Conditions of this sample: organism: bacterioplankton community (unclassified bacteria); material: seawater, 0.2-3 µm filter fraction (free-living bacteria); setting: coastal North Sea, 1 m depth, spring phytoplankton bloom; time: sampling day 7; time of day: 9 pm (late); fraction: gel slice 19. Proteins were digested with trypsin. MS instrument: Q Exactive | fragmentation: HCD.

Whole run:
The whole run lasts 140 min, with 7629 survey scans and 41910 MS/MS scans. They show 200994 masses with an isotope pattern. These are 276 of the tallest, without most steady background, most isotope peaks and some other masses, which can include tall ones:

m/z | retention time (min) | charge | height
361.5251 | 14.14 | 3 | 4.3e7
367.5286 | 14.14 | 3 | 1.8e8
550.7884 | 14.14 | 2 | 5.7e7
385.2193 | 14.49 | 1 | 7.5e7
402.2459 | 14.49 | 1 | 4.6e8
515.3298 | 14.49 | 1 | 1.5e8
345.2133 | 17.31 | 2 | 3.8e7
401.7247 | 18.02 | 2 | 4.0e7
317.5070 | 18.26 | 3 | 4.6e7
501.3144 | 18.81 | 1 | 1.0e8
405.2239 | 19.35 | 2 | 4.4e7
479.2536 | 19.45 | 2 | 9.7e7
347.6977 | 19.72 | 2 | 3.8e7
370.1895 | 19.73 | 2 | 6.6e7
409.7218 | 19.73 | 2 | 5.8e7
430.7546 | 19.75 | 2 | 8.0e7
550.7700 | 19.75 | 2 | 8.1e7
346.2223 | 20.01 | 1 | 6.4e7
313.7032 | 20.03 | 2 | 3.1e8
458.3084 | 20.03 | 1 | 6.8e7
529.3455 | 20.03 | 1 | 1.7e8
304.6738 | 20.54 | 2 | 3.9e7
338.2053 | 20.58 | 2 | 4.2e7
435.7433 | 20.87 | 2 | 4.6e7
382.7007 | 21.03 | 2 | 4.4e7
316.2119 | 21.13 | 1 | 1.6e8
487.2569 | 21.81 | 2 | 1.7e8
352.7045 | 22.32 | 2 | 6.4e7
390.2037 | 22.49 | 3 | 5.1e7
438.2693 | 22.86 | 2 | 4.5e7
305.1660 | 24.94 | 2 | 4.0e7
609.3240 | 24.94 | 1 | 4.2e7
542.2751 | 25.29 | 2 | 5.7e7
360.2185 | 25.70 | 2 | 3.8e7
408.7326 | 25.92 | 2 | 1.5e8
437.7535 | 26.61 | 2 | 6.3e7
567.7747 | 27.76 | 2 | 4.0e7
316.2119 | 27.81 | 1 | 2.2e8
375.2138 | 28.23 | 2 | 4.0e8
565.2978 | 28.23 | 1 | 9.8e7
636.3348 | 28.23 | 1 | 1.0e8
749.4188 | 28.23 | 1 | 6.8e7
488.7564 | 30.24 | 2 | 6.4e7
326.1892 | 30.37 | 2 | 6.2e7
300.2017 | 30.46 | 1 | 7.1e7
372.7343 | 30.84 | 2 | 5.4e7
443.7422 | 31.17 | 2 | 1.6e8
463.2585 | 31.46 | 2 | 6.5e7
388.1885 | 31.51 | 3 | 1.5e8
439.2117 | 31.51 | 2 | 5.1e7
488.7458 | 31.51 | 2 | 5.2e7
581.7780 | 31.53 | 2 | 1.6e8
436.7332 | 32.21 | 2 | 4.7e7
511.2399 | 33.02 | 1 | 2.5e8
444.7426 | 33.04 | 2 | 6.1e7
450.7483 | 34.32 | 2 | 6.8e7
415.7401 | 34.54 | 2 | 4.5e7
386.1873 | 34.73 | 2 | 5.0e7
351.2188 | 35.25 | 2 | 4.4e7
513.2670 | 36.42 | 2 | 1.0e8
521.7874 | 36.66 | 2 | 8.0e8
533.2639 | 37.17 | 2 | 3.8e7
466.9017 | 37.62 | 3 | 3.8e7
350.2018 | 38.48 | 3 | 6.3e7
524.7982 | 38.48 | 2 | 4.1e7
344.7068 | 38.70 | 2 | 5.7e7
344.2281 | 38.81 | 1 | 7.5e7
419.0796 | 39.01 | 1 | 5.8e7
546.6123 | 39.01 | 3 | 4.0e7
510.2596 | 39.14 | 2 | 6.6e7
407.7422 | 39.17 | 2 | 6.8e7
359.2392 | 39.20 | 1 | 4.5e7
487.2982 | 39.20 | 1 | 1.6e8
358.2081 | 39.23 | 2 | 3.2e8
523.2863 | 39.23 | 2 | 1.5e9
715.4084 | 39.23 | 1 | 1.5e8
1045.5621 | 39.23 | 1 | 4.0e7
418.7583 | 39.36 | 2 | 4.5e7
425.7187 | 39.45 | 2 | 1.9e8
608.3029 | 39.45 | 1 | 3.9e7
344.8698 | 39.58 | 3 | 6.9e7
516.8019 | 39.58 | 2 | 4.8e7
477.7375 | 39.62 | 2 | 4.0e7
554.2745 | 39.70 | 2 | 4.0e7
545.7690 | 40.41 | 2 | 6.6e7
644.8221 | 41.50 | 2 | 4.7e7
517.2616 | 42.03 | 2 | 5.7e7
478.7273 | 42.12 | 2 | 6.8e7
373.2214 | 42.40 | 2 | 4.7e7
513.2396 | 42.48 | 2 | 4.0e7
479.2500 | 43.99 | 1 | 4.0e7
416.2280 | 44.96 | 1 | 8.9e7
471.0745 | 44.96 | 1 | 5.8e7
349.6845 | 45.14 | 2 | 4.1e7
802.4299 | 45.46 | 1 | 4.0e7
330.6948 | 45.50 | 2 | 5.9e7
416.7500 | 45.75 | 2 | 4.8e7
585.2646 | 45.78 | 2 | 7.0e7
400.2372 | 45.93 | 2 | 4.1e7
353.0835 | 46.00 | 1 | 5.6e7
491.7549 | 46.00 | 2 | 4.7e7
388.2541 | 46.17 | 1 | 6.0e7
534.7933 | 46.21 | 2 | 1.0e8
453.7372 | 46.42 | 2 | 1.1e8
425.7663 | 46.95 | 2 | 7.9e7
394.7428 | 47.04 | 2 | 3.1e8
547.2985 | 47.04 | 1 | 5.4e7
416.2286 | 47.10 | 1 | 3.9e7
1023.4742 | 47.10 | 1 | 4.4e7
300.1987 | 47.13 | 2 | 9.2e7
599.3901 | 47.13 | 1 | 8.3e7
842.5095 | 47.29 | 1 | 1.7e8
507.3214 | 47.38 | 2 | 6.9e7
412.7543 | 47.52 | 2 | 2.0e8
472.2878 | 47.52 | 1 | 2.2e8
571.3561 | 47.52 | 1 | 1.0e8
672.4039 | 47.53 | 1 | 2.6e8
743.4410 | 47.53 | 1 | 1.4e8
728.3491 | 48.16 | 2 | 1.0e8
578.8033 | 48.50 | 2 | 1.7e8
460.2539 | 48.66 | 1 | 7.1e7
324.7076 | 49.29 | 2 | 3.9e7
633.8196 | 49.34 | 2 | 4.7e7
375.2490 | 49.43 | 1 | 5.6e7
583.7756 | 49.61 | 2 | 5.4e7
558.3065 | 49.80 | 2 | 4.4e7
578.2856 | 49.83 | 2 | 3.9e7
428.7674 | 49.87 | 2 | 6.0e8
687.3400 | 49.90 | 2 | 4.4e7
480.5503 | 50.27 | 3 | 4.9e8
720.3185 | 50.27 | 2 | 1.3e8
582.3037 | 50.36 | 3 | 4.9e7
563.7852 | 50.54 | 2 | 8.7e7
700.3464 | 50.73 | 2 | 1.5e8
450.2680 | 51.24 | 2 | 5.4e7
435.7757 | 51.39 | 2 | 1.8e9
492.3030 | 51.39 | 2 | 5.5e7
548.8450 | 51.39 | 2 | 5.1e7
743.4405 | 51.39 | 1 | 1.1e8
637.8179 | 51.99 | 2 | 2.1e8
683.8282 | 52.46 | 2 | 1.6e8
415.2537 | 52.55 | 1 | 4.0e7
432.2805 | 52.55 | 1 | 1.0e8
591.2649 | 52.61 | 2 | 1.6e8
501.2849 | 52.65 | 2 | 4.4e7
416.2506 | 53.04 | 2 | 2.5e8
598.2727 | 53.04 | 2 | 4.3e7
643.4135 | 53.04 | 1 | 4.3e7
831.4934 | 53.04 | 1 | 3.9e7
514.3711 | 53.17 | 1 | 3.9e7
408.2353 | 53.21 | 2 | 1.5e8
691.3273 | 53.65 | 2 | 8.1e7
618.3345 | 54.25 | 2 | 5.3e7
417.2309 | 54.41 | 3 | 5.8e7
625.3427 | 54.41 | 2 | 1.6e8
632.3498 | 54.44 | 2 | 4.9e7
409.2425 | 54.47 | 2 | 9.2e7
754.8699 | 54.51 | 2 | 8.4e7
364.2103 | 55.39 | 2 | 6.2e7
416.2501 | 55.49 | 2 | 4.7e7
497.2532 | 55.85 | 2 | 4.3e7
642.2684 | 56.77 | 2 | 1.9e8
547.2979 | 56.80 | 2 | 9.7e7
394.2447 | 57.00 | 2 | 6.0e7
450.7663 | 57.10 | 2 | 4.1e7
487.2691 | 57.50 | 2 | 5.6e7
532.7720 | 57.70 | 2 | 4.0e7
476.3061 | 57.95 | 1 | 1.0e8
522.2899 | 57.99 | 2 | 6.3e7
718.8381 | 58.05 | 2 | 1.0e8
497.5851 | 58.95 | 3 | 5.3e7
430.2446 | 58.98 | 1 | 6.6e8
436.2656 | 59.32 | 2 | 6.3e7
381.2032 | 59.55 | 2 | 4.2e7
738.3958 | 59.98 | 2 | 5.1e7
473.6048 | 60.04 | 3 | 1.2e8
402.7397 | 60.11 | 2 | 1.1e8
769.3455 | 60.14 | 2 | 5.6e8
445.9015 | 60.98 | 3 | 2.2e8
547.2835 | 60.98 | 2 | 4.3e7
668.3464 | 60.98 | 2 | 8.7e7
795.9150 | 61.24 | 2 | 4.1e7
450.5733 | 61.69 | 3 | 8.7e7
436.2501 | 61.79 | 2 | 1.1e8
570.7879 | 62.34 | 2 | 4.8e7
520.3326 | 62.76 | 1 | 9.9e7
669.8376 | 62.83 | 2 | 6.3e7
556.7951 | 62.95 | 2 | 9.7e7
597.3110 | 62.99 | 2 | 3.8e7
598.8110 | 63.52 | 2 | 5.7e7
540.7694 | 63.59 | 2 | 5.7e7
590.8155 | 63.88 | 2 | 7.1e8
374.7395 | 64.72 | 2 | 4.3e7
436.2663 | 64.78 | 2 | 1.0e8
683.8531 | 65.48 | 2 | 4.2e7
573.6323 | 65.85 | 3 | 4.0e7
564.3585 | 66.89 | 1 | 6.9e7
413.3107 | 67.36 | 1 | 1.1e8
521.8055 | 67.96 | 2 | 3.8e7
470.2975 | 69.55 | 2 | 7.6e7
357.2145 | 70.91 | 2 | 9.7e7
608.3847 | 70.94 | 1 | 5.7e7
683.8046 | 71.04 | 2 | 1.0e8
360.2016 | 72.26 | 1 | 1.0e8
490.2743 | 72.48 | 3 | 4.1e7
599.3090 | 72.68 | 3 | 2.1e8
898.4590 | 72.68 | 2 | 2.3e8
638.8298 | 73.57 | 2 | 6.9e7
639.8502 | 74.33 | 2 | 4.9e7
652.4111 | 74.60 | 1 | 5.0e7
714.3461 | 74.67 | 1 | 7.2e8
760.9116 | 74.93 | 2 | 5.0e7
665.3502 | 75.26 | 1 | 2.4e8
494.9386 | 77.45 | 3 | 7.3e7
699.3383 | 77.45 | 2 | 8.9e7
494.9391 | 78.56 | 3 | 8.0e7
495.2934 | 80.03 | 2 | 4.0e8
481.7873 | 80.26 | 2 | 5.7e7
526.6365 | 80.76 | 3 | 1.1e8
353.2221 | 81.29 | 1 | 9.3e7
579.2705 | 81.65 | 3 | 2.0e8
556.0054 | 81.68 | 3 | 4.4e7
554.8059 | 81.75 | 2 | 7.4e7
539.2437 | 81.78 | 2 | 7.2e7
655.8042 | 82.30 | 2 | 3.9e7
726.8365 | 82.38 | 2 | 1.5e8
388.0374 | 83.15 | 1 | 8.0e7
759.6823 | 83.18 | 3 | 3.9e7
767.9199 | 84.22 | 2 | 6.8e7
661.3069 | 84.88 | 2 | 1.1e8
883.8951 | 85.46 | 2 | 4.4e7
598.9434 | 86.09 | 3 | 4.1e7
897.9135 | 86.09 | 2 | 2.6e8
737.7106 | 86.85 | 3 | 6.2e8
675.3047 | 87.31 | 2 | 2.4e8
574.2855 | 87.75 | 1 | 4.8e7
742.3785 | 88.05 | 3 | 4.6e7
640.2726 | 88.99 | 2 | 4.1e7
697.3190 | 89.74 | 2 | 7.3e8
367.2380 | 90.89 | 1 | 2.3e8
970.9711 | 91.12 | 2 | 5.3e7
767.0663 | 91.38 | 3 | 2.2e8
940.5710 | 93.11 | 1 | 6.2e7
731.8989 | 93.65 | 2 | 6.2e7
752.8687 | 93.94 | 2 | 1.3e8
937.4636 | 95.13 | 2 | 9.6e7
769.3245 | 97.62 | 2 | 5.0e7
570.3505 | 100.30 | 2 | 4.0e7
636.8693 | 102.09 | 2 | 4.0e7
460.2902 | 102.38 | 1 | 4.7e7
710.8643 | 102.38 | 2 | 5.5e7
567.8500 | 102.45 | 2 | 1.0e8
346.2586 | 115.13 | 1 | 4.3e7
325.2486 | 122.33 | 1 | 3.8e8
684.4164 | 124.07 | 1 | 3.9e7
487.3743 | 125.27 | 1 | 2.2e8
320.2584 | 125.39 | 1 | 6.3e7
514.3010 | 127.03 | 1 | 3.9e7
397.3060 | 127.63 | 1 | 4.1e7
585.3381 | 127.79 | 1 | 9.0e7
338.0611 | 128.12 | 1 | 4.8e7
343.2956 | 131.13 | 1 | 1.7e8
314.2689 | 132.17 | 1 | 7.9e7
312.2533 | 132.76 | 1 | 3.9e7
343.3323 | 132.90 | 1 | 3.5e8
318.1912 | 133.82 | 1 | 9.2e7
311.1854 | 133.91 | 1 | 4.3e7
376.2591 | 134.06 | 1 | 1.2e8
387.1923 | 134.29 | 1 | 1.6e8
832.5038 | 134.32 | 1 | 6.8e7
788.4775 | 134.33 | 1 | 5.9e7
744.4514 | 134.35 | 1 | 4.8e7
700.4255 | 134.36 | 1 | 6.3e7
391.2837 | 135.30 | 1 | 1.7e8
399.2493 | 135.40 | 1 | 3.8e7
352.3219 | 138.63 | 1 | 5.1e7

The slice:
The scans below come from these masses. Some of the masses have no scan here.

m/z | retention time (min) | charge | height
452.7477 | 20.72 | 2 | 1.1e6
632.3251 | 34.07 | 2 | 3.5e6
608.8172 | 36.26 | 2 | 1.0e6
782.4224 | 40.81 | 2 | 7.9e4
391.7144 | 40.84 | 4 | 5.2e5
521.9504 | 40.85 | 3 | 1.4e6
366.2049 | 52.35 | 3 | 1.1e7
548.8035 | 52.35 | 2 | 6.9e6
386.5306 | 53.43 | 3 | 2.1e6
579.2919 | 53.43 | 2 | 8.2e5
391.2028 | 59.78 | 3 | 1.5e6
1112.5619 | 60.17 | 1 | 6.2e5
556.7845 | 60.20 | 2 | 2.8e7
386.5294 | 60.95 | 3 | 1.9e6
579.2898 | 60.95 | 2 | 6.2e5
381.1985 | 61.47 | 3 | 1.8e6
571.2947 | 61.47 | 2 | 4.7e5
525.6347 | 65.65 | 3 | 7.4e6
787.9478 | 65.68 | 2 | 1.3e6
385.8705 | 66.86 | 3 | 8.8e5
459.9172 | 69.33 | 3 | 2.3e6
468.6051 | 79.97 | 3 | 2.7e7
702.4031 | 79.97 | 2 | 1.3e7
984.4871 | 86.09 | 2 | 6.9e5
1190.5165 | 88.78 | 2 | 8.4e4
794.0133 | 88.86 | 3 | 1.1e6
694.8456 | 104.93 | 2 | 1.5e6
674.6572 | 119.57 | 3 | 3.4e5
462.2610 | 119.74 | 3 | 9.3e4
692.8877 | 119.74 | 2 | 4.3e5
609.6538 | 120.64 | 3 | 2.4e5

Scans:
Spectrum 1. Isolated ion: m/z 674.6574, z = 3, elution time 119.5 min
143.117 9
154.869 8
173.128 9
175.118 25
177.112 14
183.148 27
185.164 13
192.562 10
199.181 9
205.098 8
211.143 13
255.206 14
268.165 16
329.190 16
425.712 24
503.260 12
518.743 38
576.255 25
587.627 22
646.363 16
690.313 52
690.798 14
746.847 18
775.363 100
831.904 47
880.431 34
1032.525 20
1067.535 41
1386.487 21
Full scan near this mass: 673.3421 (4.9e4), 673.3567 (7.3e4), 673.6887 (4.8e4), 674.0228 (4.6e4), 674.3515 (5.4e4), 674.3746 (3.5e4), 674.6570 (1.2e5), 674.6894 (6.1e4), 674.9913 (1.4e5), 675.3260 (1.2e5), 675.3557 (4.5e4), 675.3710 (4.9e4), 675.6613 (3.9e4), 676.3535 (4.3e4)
Assigned peaks:
  175.118 y1
  183.148 int PL-CO
  211.143 int PL
  268.165 int PLG
  425.712 y6²⁺
  518.743 y8²⁺
  576.255 y9²⁺
  690.313 y11²⁺
  746.847 y12²⁺
  775.363 y13²⁺
  831.904 y14²⁺
  880.431 y15²⁺
Rank 1: FDPLGLLDDADQERFDR, 99%

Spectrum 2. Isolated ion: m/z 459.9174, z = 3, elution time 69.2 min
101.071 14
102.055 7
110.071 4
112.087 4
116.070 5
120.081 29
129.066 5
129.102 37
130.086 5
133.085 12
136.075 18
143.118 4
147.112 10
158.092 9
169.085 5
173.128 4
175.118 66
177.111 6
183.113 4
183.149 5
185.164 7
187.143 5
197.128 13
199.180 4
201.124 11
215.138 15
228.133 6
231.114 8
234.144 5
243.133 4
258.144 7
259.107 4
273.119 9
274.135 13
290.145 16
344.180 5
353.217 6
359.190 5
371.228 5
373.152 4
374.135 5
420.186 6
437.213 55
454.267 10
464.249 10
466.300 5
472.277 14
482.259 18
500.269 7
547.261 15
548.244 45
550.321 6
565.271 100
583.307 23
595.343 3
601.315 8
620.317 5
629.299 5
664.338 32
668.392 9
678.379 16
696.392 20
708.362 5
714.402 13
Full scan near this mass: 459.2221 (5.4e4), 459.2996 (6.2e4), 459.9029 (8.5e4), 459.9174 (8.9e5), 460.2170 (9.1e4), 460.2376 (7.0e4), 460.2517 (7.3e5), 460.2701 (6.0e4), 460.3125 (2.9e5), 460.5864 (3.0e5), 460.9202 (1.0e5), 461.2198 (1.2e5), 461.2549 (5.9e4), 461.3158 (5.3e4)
Assigned peaks: no assignments
Rank 1: not identified

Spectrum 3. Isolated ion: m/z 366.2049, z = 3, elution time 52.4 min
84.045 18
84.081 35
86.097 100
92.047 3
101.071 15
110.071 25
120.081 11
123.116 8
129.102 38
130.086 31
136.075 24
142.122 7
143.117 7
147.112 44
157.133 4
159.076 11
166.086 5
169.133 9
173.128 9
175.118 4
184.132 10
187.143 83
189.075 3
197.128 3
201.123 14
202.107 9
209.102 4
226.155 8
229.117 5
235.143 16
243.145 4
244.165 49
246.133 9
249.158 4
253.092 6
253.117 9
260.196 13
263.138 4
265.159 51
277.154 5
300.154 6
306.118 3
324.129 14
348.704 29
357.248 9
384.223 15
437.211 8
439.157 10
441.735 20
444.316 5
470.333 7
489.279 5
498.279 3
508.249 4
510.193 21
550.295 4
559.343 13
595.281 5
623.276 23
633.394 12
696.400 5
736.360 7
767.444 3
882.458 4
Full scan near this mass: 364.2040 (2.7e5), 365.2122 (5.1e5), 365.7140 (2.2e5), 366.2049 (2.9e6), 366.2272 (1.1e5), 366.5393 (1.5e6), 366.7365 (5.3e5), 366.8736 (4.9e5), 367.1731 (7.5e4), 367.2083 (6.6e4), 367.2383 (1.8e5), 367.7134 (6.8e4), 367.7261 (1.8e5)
Assigned peaks:
  84.081 immonium K-NH3
  86.097 immonium L/I
  110.071 immonium H
  129.102 y1-H2O
  130.086 y1-NH3
  147.112 y1
  187.143 y3²⁺
  197.128 b2-H2O
  201.123 int ID-CO
  209.102 int AH
  229.117 int ID
  253.092 int HD
  260.196 y2
  300.154 int IDA
  324.129 int DAH
  348.704 y6²⁺
  384.223 y7²⁺
  437.211 int IDAH
  439.157 int DAHD
  441.735 y8²⁺
  444.316 y4
  498.279 y9²⁺
  559.343 y5
  696.400 y6
  767.444 y7
  882.458 y8
Rank 1: TIDAHDALLK, 99%

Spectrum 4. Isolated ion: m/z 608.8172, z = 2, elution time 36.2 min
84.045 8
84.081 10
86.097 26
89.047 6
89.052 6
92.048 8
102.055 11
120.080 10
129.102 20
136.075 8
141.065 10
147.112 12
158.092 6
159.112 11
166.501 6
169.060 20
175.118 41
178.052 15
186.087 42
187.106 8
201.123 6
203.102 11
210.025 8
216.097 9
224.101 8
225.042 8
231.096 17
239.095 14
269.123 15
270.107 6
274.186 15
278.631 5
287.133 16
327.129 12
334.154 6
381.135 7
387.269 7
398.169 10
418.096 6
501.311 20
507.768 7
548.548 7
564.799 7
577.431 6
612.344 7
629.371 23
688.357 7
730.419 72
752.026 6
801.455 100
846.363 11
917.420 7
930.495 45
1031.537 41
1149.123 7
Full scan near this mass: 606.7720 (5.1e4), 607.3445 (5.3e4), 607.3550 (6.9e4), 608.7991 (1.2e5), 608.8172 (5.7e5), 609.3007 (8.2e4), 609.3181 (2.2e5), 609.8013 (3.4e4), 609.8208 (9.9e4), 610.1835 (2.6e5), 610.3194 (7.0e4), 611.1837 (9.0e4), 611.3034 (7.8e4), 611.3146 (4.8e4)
Assigned peaks:
  84.045 immonium E-H2O
  86.097 immonium L/I
  102.055 immonium E
  158.092 a2
  169.060 b2-NH3
  175.118 y1
  186.087 b2
  203.102 int TE-CO
  216.097 int NT
  231.096 int TE
  269.123 b3-H2O
  270.107 b3-NH3
  274.186 y2
  287.133 b3
  387.269 y3
  398.169 b4-H2O
  501.311 y4
  507.768 y9-NH3²⁺
  612.344 y5-NH3
  629.371 y5
  730.419 y6
  801.455 y7
  930.495 y8
  1031.537 y9
Rank 1: ANTEATQNLVR, 99%

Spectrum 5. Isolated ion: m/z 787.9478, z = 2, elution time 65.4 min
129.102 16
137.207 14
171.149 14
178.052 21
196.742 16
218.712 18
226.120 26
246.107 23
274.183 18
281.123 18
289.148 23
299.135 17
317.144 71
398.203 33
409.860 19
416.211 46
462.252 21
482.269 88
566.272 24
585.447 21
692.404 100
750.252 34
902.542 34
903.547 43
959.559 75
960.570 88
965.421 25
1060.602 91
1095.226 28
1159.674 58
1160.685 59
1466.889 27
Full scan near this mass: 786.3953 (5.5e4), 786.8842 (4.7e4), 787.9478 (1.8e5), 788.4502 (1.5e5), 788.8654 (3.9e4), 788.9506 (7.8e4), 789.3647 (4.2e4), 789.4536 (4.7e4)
Assigned peaks:
  129.102 y1-H2O
  246.107 b3
  289.148 a4
  299.135 b4-H2O
  317.144 b4
  398.203 b5-H2O
  416.211 b5
  482.269 y4
  692.404 y6
  902.542 y8
  959.559 y9
  960.570 y9 M+1
  1060.602 y10
  1159.674 y11
  1160.685 y11 M+1
Rank 1: STGAVVTGPIPLPTHK, 99%

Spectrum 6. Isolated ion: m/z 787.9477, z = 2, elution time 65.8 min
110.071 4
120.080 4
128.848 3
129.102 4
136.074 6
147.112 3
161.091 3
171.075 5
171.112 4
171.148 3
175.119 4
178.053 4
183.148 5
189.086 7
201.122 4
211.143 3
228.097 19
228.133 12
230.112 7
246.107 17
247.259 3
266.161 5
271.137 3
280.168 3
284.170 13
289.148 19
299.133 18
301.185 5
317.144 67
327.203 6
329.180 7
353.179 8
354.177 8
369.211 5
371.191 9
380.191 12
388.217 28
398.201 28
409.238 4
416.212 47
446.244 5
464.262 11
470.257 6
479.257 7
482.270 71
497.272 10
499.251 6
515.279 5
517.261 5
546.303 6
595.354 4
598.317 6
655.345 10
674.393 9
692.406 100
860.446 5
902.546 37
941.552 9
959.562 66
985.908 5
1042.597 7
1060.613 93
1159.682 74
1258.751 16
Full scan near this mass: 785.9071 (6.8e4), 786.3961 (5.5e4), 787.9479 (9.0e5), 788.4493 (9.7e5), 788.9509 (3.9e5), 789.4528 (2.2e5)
Same precursor as scan 5 and at about the same time. Shared peaks include scan 5's b4, b5, y4, y6, y8, y9, y10 and y11.
Assigned peaks:
  110.071 immonium H
  129.102 y1-H2O
  147.112 y1
  161.091 a2
  171.075 b2-H2O
  171.112 int AV
  183.148 int PI-CO
  189.086 b2
  201.122 int VT
  211.143 int PI
  228.097 b3-H2O
  228.133 int GAV
  230.112 int TGA
  246.107 b3
  266.161 y2-H2O
  284.170 y2
  289.148 a4
  299.133 b4-H2O
  317.144 b4
  327.203 int GAVV
  329.180 int TGAV
  369.211 int TGPI
  388.217 a5
  398.201 b5-H2O
  416.212 b5
  464.262 y4-H2O
  482.270 y4
  497.272 b6-H2O
  515.279 b6
  546.303 int PLPTH
  595.354 y5
  598.317 b7-H2O
  655.345 b8-H2O
  674.393 y6-H2O
  692.406 y6
  902.546 y8
  941.552 y9-H2O
  959.562 y9
  1042.597 y10-H2O
  1060.613 y10
  1159.682 y11
  1258.751 y12
Rank 1: STGAVVTGPIPLPTHK, 99%

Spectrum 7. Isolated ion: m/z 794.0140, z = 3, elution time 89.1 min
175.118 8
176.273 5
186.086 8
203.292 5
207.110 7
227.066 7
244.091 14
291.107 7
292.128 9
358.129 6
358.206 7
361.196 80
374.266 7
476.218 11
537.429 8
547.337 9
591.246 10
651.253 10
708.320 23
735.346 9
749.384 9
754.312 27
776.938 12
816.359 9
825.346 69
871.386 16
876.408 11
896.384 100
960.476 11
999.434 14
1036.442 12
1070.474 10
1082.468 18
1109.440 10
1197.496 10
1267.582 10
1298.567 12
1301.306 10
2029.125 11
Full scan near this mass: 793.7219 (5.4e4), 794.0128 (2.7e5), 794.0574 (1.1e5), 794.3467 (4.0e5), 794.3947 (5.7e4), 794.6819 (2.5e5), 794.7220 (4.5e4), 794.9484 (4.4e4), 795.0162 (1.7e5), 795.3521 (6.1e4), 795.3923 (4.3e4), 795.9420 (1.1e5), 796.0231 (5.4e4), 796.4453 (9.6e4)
Assigned peaks:
  175.118 y1
  186.086 int AN
  292.128 int YQ
  361.196 y2
  476.218 y3
  591.246 y4
  708.320 b6
  754.312 y5
  825.346 y6
  871.386 b7
  896.384 y7
  999.434 b8
  1070.474 b9
  1082.468 y8
  1298.567 b11
Rank 1: KAEDTYYQANNWAAYDDWR, 99%

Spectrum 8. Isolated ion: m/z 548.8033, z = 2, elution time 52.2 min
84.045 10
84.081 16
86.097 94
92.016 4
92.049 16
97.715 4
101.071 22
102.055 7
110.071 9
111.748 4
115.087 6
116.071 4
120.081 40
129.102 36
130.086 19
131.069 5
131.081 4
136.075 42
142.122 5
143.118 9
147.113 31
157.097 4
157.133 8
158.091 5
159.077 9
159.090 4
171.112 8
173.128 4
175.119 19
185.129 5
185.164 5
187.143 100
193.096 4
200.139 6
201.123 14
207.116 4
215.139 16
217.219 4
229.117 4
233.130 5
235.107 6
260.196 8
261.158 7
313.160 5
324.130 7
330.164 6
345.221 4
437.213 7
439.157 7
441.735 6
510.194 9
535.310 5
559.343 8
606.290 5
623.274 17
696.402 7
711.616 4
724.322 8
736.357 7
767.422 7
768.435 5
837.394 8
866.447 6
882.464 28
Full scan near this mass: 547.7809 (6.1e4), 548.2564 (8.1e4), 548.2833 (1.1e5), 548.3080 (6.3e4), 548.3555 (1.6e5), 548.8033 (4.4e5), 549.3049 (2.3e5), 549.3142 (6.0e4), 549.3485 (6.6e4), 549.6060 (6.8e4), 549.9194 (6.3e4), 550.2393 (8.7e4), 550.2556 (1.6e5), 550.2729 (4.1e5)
The same neutral mass as scan 3, at another charge and at about the same time. Recurring here: that scan's y1, y2, y5, y6, y8 and y8²⁺.
Assigned peaks:
  84.081 immonium K-NH3
  86.097 immonium L/I
  110.071 immonium H
  129.102 y1-H2O
  130.086 y1-NH3
  147.113 y1
  157.133 int AL-CO
  185.129 int AL
  187.143 a2
  201.123 int ID-CO
  215.139 b2
  229.117 int ID
  260.196 y2
  324.130 int DAH
  330.164 b3
  437.213 int IDAH
  439.157 int DAHD
  441.735 y8²⁺
  559.343 y5
  696.402 y6
  724.322 b7
  882.464 y8
Rank 1: TIDAHDALLK, 99%

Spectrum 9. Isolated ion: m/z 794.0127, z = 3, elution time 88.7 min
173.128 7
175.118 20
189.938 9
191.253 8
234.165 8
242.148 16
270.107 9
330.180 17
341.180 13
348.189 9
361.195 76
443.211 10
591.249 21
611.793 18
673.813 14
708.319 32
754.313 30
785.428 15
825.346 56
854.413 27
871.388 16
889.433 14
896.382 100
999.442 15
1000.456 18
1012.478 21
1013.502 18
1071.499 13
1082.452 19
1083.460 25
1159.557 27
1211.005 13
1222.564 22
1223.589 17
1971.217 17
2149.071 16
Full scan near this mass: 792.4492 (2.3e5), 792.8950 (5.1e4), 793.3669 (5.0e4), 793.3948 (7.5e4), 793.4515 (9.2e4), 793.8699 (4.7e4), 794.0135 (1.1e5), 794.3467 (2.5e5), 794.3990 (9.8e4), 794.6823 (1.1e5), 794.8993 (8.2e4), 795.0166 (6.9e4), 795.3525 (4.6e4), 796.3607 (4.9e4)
The same precursor as scan 7 and at about the same time. Shared peaks include that scan's b8, y1, y2, y4, y5, y6, y7 and y8.
Assigned peaks:
  175.118 y1
  361.195 y2
  591.249 y4
  708.319 b6
  754.313 y5
  825.346 y6
  871.388 b7
  896.382 y7
  999.442 b8
  1082.452 y8
  1083.460 y8 M+1
Rank 1: KAEDTYYQANNWAAYDDWR, 99%

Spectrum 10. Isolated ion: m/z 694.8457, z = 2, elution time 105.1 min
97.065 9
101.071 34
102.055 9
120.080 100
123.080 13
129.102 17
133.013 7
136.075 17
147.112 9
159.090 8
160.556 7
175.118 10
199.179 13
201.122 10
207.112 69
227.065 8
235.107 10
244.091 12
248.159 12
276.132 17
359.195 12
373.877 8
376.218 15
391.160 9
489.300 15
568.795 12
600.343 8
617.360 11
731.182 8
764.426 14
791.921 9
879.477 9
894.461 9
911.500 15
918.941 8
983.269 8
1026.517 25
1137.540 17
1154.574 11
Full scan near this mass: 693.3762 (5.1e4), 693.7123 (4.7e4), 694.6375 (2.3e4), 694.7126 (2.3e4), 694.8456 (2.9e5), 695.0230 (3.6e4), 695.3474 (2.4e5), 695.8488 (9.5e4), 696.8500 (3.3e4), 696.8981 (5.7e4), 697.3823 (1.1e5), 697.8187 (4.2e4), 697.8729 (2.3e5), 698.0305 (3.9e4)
Assigned peaks:
  101.071 immonium Q
  120.080 immonium F
  129.102 y1-H2O
  147.112 y1
  207.112 a2
  235.107 b2
  244.091 int QD
  248.159 y2
  276.132 int FQ
  359.195 y3-NH3
  376.218 y3
  391.160 int FQD
  489.300 y4
  568.795 y9-H2O²⁺
  617.360 y5
  764.426 y6
  894.461 y7-NH3
  911.500 y7
  1026.517 y8
  1137.540 y9-NH3
  1154.574 y9
Rank 1: SFQDFFQLQTK, 99%

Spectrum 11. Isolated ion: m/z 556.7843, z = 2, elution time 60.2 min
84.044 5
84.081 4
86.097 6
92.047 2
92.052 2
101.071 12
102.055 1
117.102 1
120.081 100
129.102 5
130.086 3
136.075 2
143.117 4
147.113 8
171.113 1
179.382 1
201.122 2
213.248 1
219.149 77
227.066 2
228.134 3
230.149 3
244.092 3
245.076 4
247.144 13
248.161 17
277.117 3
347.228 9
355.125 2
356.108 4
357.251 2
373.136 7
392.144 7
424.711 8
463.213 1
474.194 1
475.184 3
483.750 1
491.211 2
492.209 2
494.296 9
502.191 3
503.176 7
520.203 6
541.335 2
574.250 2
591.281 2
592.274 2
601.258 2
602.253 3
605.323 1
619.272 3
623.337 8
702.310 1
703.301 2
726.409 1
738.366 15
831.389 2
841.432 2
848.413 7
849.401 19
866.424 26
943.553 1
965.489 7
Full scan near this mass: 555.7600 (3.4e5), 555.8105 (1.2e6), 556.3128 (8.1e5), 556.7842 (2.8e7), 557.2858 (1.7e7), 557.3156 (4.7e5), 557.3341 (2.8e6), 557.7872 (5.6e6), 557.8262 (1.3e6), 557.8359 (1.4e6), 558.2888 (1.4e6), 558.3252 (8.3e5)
Assigned peaks:
  84.044 immonium E-H2O
  84.081 immonium K-NH3
  101.071 immonium Q
  102.055 immonium E
  120.081 immonium F
  129.102 y1-H2O
  130.086 y1-NH3
  147.113 y1
  201.122 int VT
  219.149 a2
  227.066 int DE-H2O
  228.134 int VQ
  230.149 y2-H2O
  244.092 int QD
  245.076 int DE
  247.144 b2
  248.161 y2
  277.117 int EF
  347.228 y3
  355.125 int QDE-H2O
  373.136 int QDE
  392.144 int DEF
  424.711 y7-H2O²⁺
  491.211 int DEFV
  494.296 y4
  520.203 int QDEF
  601.258 b5-H2O
  605.323 y5-H2O
  619.272 b5
  623.337 y5
  738.366 y6
  848.413 y7-H2O
  849.401 y7-NH3
  866.424 y7
  965.489 y8
Rank 1: FVQDEFVTK, 99%

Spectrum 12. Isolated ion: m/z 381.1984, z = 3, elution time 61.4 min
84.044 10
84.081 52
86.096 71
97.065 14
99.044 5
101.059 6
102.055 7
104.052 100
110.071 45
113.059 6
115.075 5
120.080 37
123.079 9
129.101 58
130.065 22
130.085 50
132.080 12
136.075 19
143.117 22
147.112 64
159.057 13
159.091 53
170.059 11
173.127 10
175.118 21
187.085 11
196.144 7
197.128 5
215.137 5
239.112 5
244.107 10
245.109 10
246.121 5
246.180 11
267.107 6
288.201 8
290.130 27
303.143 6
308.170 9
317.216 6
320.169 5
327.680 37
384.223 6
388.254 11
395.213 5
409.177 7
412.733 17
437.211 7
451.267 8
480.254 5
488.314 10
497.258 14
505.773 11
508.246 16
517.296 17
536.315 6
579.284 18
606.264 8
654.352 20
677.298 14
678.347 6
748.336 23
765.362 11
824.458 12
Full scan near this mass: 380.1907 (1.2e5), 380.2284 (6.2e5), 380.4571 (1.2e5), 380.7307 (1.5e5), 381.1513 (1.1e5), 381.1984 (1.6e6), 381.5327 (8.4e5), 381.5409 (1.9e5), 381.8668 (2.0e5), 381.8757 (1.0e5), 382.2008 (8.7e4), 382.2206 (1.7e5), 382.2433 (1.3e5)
Assigned peaks:
  84.081 immonium K-NH3
  86.096 immonium L/I
  104.052 immonium M
  110.071 immonium H
  129.101 y1-H2O
  130.085 y1-NH3
  147.112 y1
  159.091 immonium W
  244.107 int WG
  290.130 a2
  308.170 int GLH
  327.680 y6²⁺
  384.223 y7²⁺
  412.733 y8²⁺
  437.211 int LHDA
  497.258 y9-NH3²⁺
  505.773 y9²⁺
  517.296 y5
  654.352 y6
  824.458 y8
Rank 1: MWGLHDAAIK, 99%

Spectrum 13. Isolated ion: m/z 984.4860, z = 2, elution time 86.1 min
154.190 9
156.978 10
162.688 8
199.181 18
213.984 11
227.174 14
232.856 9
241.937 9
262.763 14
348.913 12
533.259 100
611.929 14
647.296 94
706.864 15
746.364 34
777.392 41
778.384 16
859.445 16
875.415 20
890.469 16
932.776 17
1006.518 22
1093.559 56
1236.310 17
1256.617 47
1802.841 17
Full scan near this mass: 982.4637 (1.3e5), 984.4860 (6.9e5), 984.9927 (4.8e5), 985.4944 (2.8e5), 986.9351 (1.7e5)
Assigned peaks:
  199.181 a2
  227.174 b2
  533.259 y5
  647.296 y6
  746.364 y7
  859.445 y8
  875.415 b7
  1006.518 y9
  1093.559 y10
  1256.617 y11
Rank 1: LLENNQYSFIVNPSSDK, 99%

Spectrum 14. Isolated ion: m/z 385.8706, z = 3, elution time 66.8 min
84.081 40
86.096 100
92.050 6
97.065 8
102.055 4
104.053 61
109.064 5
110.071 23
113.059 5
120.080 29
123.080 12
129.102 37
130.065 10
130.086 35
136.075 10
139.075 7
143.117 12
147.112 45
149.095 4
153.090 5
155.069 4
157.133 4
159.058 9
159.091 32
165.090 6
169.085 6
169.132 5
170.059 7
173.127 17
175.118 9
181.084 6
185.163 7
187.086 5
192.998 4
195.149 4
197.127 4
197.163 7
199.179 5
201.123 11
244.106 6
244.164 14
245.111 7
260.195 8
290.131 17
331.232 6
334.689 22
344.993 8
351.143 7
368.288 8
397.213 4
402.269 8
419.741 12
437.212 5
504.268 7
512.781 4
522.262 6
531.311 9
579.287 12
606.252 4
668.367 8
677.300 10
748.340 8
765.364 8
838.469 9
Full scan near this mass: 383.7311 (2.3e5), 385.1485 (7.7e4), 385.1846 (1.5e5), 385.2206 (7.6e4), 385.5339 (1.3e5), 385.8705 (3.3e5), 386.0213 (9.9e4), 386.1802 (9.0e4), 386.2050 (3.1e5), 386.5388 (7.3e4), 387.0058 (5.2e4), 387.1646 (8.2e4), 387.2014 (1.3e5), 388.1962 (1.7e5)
Assigned peaks: no assignments
Rank 1: unknown

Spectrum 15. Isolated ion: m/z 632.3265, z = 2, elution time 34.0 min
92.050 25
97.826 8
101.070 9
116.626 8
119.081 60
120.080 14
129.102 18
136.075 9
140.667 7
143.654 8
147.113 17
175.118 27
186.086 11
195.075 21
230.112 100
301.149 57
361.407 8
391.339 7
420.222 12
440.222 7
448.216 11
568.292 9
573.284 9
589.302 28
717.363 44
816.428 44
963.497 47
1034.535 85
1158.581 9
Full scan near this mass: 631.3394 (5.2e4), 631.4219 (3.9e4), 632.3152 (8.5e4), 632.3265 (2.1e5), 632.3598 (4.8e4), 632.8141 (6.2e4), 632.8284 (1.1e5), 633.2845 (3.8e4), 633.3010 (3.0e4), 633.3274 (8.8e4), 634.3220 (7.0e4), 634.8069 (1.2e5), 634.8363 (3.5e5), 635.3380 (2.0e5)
Assigned peaks:
  101.070 immonium Q
  120.080 immonium F
  175.118 y1
  230.112 b2
  301.149 b3
  420.222 a4
  448.216 b4
  573.284 y10-NH3²⁺
  589.302 y5
  717.363 y6
  816.428 y7
  963.497 y8
  1034.535 y9
Rank 1: TQAFVQNTQAR, 99%

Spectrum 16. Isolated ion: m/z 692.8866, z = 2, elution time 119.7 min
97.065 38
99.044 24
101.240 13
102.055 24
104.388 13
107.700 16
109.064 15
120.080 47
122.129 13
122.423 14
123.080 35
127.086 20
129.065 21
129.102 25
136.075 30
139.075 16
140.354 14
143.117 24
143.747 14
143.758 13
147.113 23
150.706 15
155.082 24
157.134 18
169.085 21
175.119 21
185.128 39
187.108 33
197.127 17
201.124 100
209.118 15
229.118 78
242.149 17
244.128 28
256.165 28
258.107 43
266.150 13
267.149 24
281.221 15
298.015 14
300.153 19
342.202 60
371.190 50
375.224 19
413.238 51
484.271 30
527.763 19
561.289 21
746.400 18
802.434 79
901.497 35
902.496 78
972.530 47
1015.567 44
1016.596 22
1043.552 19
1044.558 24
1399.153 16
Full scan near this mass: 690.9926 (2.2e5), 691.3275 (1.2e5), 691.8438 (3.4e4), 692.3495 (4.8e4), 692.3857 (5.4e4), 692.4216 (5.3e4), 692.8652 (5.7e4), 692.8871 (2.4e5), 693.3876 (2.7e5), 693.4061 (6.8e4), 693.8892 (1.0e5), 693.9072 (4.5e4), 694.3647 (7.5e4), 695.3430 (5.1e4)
Assigned peaks:
  102.055 immonium E
  129.102 y1-H2O
  147.113 y1
  201.124 a2
  229.118 b2
  242.149 int AAV
  256.165 int LAA
  300.153 int LAD
  342.202 b3
  371.190 int ALAD
  375.224 y3
  413.238 b4
  484.271 b5
  561.289 y5
  802.434 y8
  901.497 y9
  972.530 y10
Rank 1: DILAAVGALADVEK, 95%

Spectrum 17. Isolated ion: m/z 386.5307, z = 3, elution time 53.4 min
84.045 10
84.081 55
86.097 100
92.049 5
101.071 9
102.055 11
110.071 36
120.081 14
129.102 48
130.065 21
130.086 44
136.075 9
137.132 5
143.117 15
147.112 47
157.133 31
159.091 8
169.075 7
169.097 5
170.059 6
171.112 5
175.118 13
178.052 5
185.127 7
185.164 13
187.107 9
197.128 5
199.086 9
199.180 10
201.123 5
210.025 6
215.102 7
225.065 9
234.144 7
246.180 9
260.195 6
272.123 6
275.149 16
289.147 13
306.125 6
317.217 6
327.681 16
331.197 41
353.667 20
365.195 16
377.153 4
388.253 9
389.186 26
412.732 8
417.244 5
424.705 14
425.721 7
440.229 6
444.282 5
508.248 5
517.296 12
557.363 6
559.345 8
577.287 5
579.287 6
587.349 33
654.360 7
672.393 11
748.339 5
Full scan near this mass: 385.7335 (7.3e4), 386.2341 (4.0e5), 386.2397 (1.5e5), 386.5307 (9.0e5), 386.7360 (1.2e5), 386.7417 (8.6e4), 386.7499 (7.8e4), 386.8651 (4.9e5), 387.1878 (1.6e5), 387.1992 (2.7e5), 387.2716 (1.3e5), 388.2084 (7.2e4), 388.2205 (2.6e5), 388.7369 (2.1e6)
Relative to scan 12, the neutral mass is about 16.00 Da heavier. Shared peaks include that scan's y1, y5, y6, y6²⁺ and y8²⁺.
Assigned peaks:
  84.081 immonium K-NH3
  86.097 immonium L/I
  110.071 immonium H
  129.102 y1-H2O
  130.086 y1-NH3
  147.112 y1
  159.091 immonium W
  260.195 y2
  306.125 a2
  327.681 y6²⁺
  365.195 precursor-CH4SO³⁺
  412.732 y8²⁺
  440.229 b4-CH4SO
  517.296 y5
  577.287 b5-CH4SO
  579.287 precursor²⁺
  654.360 y6
Rank 1: M(+15.99)WGLHDAAIK, 95%

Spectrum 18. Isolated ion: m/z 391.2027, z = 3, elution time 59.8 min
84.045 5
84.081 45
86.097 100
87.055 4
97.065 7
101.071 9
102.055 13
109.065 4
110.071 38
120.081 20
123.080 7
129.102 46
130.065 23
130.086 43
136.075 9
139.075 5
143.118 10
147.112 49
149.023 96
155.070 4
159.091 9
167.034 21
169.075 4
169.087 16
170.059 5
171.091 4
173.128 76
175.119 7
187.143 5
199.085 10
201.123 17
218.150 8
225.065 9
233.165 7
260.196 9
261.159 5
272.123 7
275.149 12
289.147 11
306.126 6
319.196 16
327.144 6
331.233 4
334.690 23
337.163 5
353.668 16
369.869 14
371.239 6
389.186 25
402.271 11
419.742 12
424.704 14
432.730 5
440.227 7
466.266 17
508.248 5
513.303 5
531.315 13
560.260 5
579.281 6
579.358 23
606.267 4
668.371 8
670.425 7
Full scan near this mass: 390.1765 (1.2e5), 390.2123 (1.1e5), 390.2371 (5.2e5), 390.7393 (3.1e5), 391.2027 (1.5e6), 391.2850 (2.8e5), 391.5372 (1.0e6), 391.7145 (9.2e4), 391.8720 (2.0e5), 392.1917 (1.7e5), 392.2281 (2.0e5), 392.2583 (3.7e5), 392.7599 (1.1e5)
Assigned peaks: no assignments
Rank 1: none found

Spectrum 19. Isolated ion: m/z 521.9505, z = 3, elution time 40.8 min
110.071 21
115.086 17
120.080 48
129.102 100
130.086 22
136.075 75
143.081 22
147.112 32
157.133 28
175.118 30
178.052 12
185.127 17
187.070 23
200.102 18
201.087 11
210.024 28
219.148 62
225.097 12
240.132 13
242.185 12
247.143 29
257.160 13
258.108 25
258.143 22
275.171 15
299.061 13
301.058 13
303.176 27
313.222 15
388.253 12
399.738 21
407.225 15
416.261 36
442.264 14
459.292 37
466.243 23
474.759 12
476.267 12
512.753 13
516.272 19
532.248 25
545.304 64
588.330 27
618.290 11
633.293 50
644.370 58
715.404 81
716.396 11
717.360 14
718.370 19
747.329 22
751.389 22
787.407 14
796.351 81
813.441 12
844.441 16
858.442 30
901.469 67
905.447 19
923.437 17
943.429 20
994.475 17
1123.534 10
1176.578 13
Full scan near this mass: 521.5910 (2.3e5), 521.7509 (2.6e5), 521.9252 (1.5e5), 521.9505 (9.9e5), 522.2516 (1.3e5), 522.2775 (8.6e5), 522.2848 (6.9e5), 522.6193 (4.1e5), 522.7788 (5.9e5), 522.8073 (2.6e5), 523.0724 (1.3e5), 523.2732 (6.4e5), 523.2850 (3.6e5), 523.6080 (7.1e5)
Assigned peaks:
  129.102 y1-H2O
  130.086 y1-NH3
  136.075 immonium Y
  147.112 y1
  257.160 y2-H2O
  258.108 int EAG
  258.143 y2-NH3
  275.171 y2
  313.222 b3
  388.253 y3
  407.225 b8²⁺
  442.264 y4-NH3
  459.292 y4
  516.272 precursor-NH3³⁺
  588.330 y5
  718.370 y13²⁺
  751.389 y6
  813.441 b8
  923.437 y8
  994.475 y9
  1123.534 y10
  1176.578 b11
Rank 1: KALKEAGDYEALQK, 99%

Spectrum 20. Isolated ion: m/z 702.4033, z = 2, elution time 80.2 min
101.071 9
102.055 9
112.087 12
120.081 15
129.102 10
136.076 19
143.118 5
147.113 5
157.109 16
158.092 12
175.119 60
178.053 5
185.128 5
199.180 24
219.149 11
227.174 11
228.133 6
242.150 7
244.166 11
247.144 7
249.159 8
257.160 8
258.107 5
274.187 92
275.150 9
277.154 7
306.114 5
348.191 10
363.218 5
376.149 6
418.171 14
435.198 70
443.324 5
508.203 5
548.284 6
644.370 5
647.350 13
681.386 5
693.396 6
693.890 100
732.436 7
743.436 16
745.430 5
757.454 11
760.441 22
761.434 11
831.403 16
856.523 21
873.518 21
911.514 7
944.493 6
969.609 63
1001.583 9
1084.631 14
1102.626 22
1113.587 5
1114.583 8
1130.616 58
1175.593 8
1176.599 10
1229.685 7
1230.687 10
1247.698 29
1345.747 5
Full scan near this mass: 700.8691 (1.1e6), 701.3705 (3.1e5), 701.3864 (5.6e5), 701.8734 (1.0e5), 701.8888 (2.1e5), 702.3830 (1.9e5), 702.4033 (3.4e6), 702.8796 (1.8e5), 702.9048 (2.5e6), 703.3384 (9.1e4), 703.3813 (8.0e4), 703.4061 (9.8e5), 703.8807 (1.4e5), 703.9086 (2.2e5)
Assigned peaks:
  101.071 immonium Q
  102.055 immonium E
  112.087 immonium R-NH3
  136.076 immonium Y
  157.109 y1-H2O
  158.092 y1-NH3
  175.119 y1
  199.180 int LI-CO
  227.174 int LI
  242.150 int IQ
  257.160 y2-NH3
  258.107 int QE
  274.187 y2
  418.171 b3-NH3
  435.198 b3
  548.284 b4
  644.370 y5
  647.350 b5
  693.396 precursor-H2O²⁺
  693.890 precursor-NH3²⁺
  732.436 a6
  757.454 y6
  760.441 b6
  856.523 y7
  873.518 b7
  969.609 y8
  1001.583 b8
  1084.631 y9
  1102.626 a9
  1113.587 b9-NH3
  1130.616 b9
  1229.685 b10
  1230.687 b10 M+1
  1247.698 y10
Rank 1: RYDIVLIQEVR, 99%

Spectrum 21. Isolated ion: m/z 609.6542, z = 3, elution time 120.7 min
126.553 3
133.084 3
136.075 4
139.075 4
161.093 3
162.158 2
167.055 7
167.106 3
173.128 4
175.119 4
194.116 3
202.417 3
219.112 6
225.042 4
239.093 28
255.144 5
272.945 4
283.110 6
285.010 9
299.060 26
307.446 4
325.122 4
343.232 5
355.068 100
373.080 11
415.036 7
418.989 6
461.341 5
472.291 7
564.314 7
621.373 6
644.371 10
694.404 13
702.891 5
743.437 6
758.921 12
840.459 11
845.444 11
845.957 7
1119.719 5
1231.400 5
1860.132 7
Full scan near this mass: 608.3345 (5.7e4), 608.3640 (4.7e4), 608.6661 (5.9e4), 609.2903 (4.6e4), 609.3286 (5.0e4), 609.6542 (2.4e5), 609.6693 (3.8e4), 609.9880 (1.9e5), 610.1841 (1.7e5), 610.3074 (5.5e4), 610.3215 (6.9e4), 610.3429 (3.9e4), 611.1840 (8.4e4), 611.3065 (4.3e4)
Assigned peaks:
  136.075 immonium Y
  175.119 y1
  255.144 y2-NH3
  283.110 a2
  472.291 y4
  644.371 y6
  694.404 y12²⁺
  743.437 y7
  758.921 y13²⁺
  840.459 y14²⁺
Rank 1: M(+15.99)YEFLDRLVTASLPR, 99%

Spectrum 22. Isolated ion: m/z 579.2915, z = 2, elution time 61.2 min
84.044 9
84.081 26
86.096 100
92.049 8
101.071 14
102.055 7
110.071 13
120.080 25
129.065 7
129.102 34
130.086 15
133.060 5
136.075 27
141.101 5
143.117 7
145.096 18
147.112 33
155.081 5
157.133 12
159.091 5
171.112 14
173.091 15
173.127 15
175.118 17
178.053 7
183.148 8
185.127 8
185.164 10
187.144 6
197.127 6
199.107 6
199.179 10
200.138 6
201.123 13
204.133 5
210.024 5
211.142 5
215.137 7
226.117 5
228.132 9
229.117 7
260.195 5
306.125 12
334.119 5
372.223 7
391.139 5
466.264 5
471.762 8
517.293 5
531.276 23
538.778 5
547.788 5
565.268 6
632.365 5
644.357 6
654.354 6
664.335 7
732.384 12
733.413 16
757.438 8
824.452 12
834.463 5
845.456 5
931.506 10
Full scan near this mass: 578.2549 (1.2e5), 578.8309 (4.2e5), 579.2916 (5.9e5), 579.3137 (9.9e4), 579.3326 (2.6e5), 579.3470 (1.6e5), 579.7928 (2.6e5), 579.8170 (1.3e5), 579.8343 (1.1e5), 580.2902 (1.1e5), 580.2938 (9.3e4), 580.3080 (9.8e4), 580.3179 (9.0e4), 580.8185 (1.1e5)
The same neutral mass as scan 17, at another charge, but 8 min later. Shared peaks include scan 17's y1, y2, y5 and y6.
Assigned peaks:
  84.081 immonium K-NH3
  86.096 immonium L/I
  110.071 immonium H
  129.102 y1-H2O
  130.086 y1-NH3
  147.112 y1
  159.091 immonium W
  260.195 y2
  306.125 a2
  334.119 b2
  391.139 b3
  517.293 y5
  654.354 y6
  824.452 y8
Rank 1: M(+15.99)WGLHDAAIK, 98%

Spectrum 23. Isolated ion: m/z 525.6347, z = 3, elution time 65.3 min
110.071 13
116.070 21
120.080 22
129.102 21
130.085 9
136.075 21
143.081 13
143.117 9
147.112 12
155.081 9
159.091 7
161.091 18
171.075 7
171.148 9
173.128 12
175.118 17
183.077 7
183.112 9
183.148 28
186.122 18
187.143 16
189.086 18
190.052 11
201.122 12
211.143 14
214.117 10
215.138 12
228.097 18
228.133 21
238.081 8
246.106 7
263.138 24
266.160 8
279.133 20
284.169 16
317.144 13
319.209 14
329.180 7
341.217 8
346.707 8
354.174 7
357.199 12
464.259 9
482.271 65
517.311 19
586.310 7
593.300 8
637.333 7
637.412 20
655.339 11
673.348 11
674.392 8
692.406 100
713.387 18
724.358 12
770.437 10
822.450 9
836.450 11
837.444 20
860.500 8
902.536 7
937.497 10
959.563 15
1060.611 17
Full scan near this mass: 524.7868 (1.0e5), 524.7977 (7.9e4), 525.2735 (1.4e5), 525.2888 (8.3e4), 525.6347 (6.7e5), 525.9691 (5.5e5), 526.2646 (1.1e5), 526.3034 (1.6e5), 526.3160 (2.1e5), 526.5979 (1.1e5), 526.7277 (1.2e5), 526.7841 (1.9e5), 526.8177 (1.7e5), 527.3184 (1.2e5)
The same neutral mass as scan 5, at another charge and at about the same time. Shared peaks include that scan's b3, b4, y4, y6, y8, y9 and y10.
Assigned peaks:
  110.071 immonium H
  129.102 y1-H2O
  130.085 y1-NH3
  147.112 y1
  161.091 a2
  171.075 b2-H2O
  189.086 b2
  228.097 b3-H2O
  228.133 int GAV
  246.106 b3
  266.160 y2-H2O
  284.169 y2
  317.144 b4
  329.180 int TGAV
  346.707 y6²⁺
  464.259 y4-H2O
  482.271 y4
  655.339 b8-H2O
  673.348 b8
  674.392 y6-H2O
  692.406 y6
  902.536 y8
  959.563 y9
  1060.611 y10
Rank 1: STGAVVTGPIPLPTHK, 99%

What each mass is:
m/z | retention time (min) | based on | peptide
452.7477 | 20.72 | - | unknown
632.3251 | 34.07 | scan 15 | TQAFVQNTQAR
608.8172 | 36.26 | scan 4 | ANTEATQNLVR
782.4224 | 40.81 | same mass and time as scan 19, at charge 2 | KALKEAGDYEALQK
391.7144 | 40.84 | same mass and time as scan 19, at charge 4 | KALKEAGDYEALQK
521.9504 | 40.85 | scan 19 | KALKEAGDYEALQK
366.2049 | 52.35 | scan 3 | TIDAHDALLK
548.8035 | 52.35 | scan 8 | TIDAHDALLK
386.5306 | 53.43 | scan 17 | M(+15.99)WGLHDAAIK
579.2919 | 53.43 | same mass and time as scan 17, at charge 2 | M(+15.99)WGLHDAAIK
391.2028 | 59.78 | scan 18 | unknown
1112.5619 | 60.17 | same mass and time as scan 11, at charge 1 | FVQDEFVTK
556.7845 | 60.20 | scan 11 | FVQDEFVTK
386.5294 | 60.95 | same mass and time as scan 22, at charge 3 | M(+15.99)WGLHDAAIK
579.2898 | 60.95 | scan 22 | M(+15.99)WGLHDAAIK
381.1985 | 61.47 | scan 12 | MWGLHDAAIK
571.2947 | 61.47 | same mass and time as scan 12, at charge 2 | MWGLHDAAIK
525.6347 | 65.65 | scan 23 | STGAVVTGPIPLPTHK
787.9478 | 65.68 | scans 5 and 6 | STGAVVTGPIPLPTHK
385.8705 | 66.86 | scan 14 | unknown
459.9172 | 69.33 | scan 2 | unknown
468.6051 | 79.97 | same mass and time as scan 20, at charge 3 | RYDIVLIQEVR
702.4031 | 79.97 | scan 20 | RYDIVLIQEVR
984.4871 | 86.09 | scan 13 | LLENNQYSFIVNPSSDK
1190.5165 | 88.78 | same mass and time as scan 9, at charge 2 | KAEDTYYQANNWAAYDDWR
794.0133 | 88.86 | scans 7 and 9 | KAEDTYYQANNWAAYDDWR
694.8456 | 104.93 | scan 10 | SFQDFFQLQTK
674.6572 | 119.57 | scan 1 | FDPLGLLDDADQERFDR
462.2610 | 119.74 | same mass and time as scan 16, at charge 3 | DILAAVGALADVEK
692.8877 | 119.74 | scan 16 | DILAAVGALADVEK
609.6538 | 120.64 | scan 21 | M(+15.99)YEFLDRLVTASLPR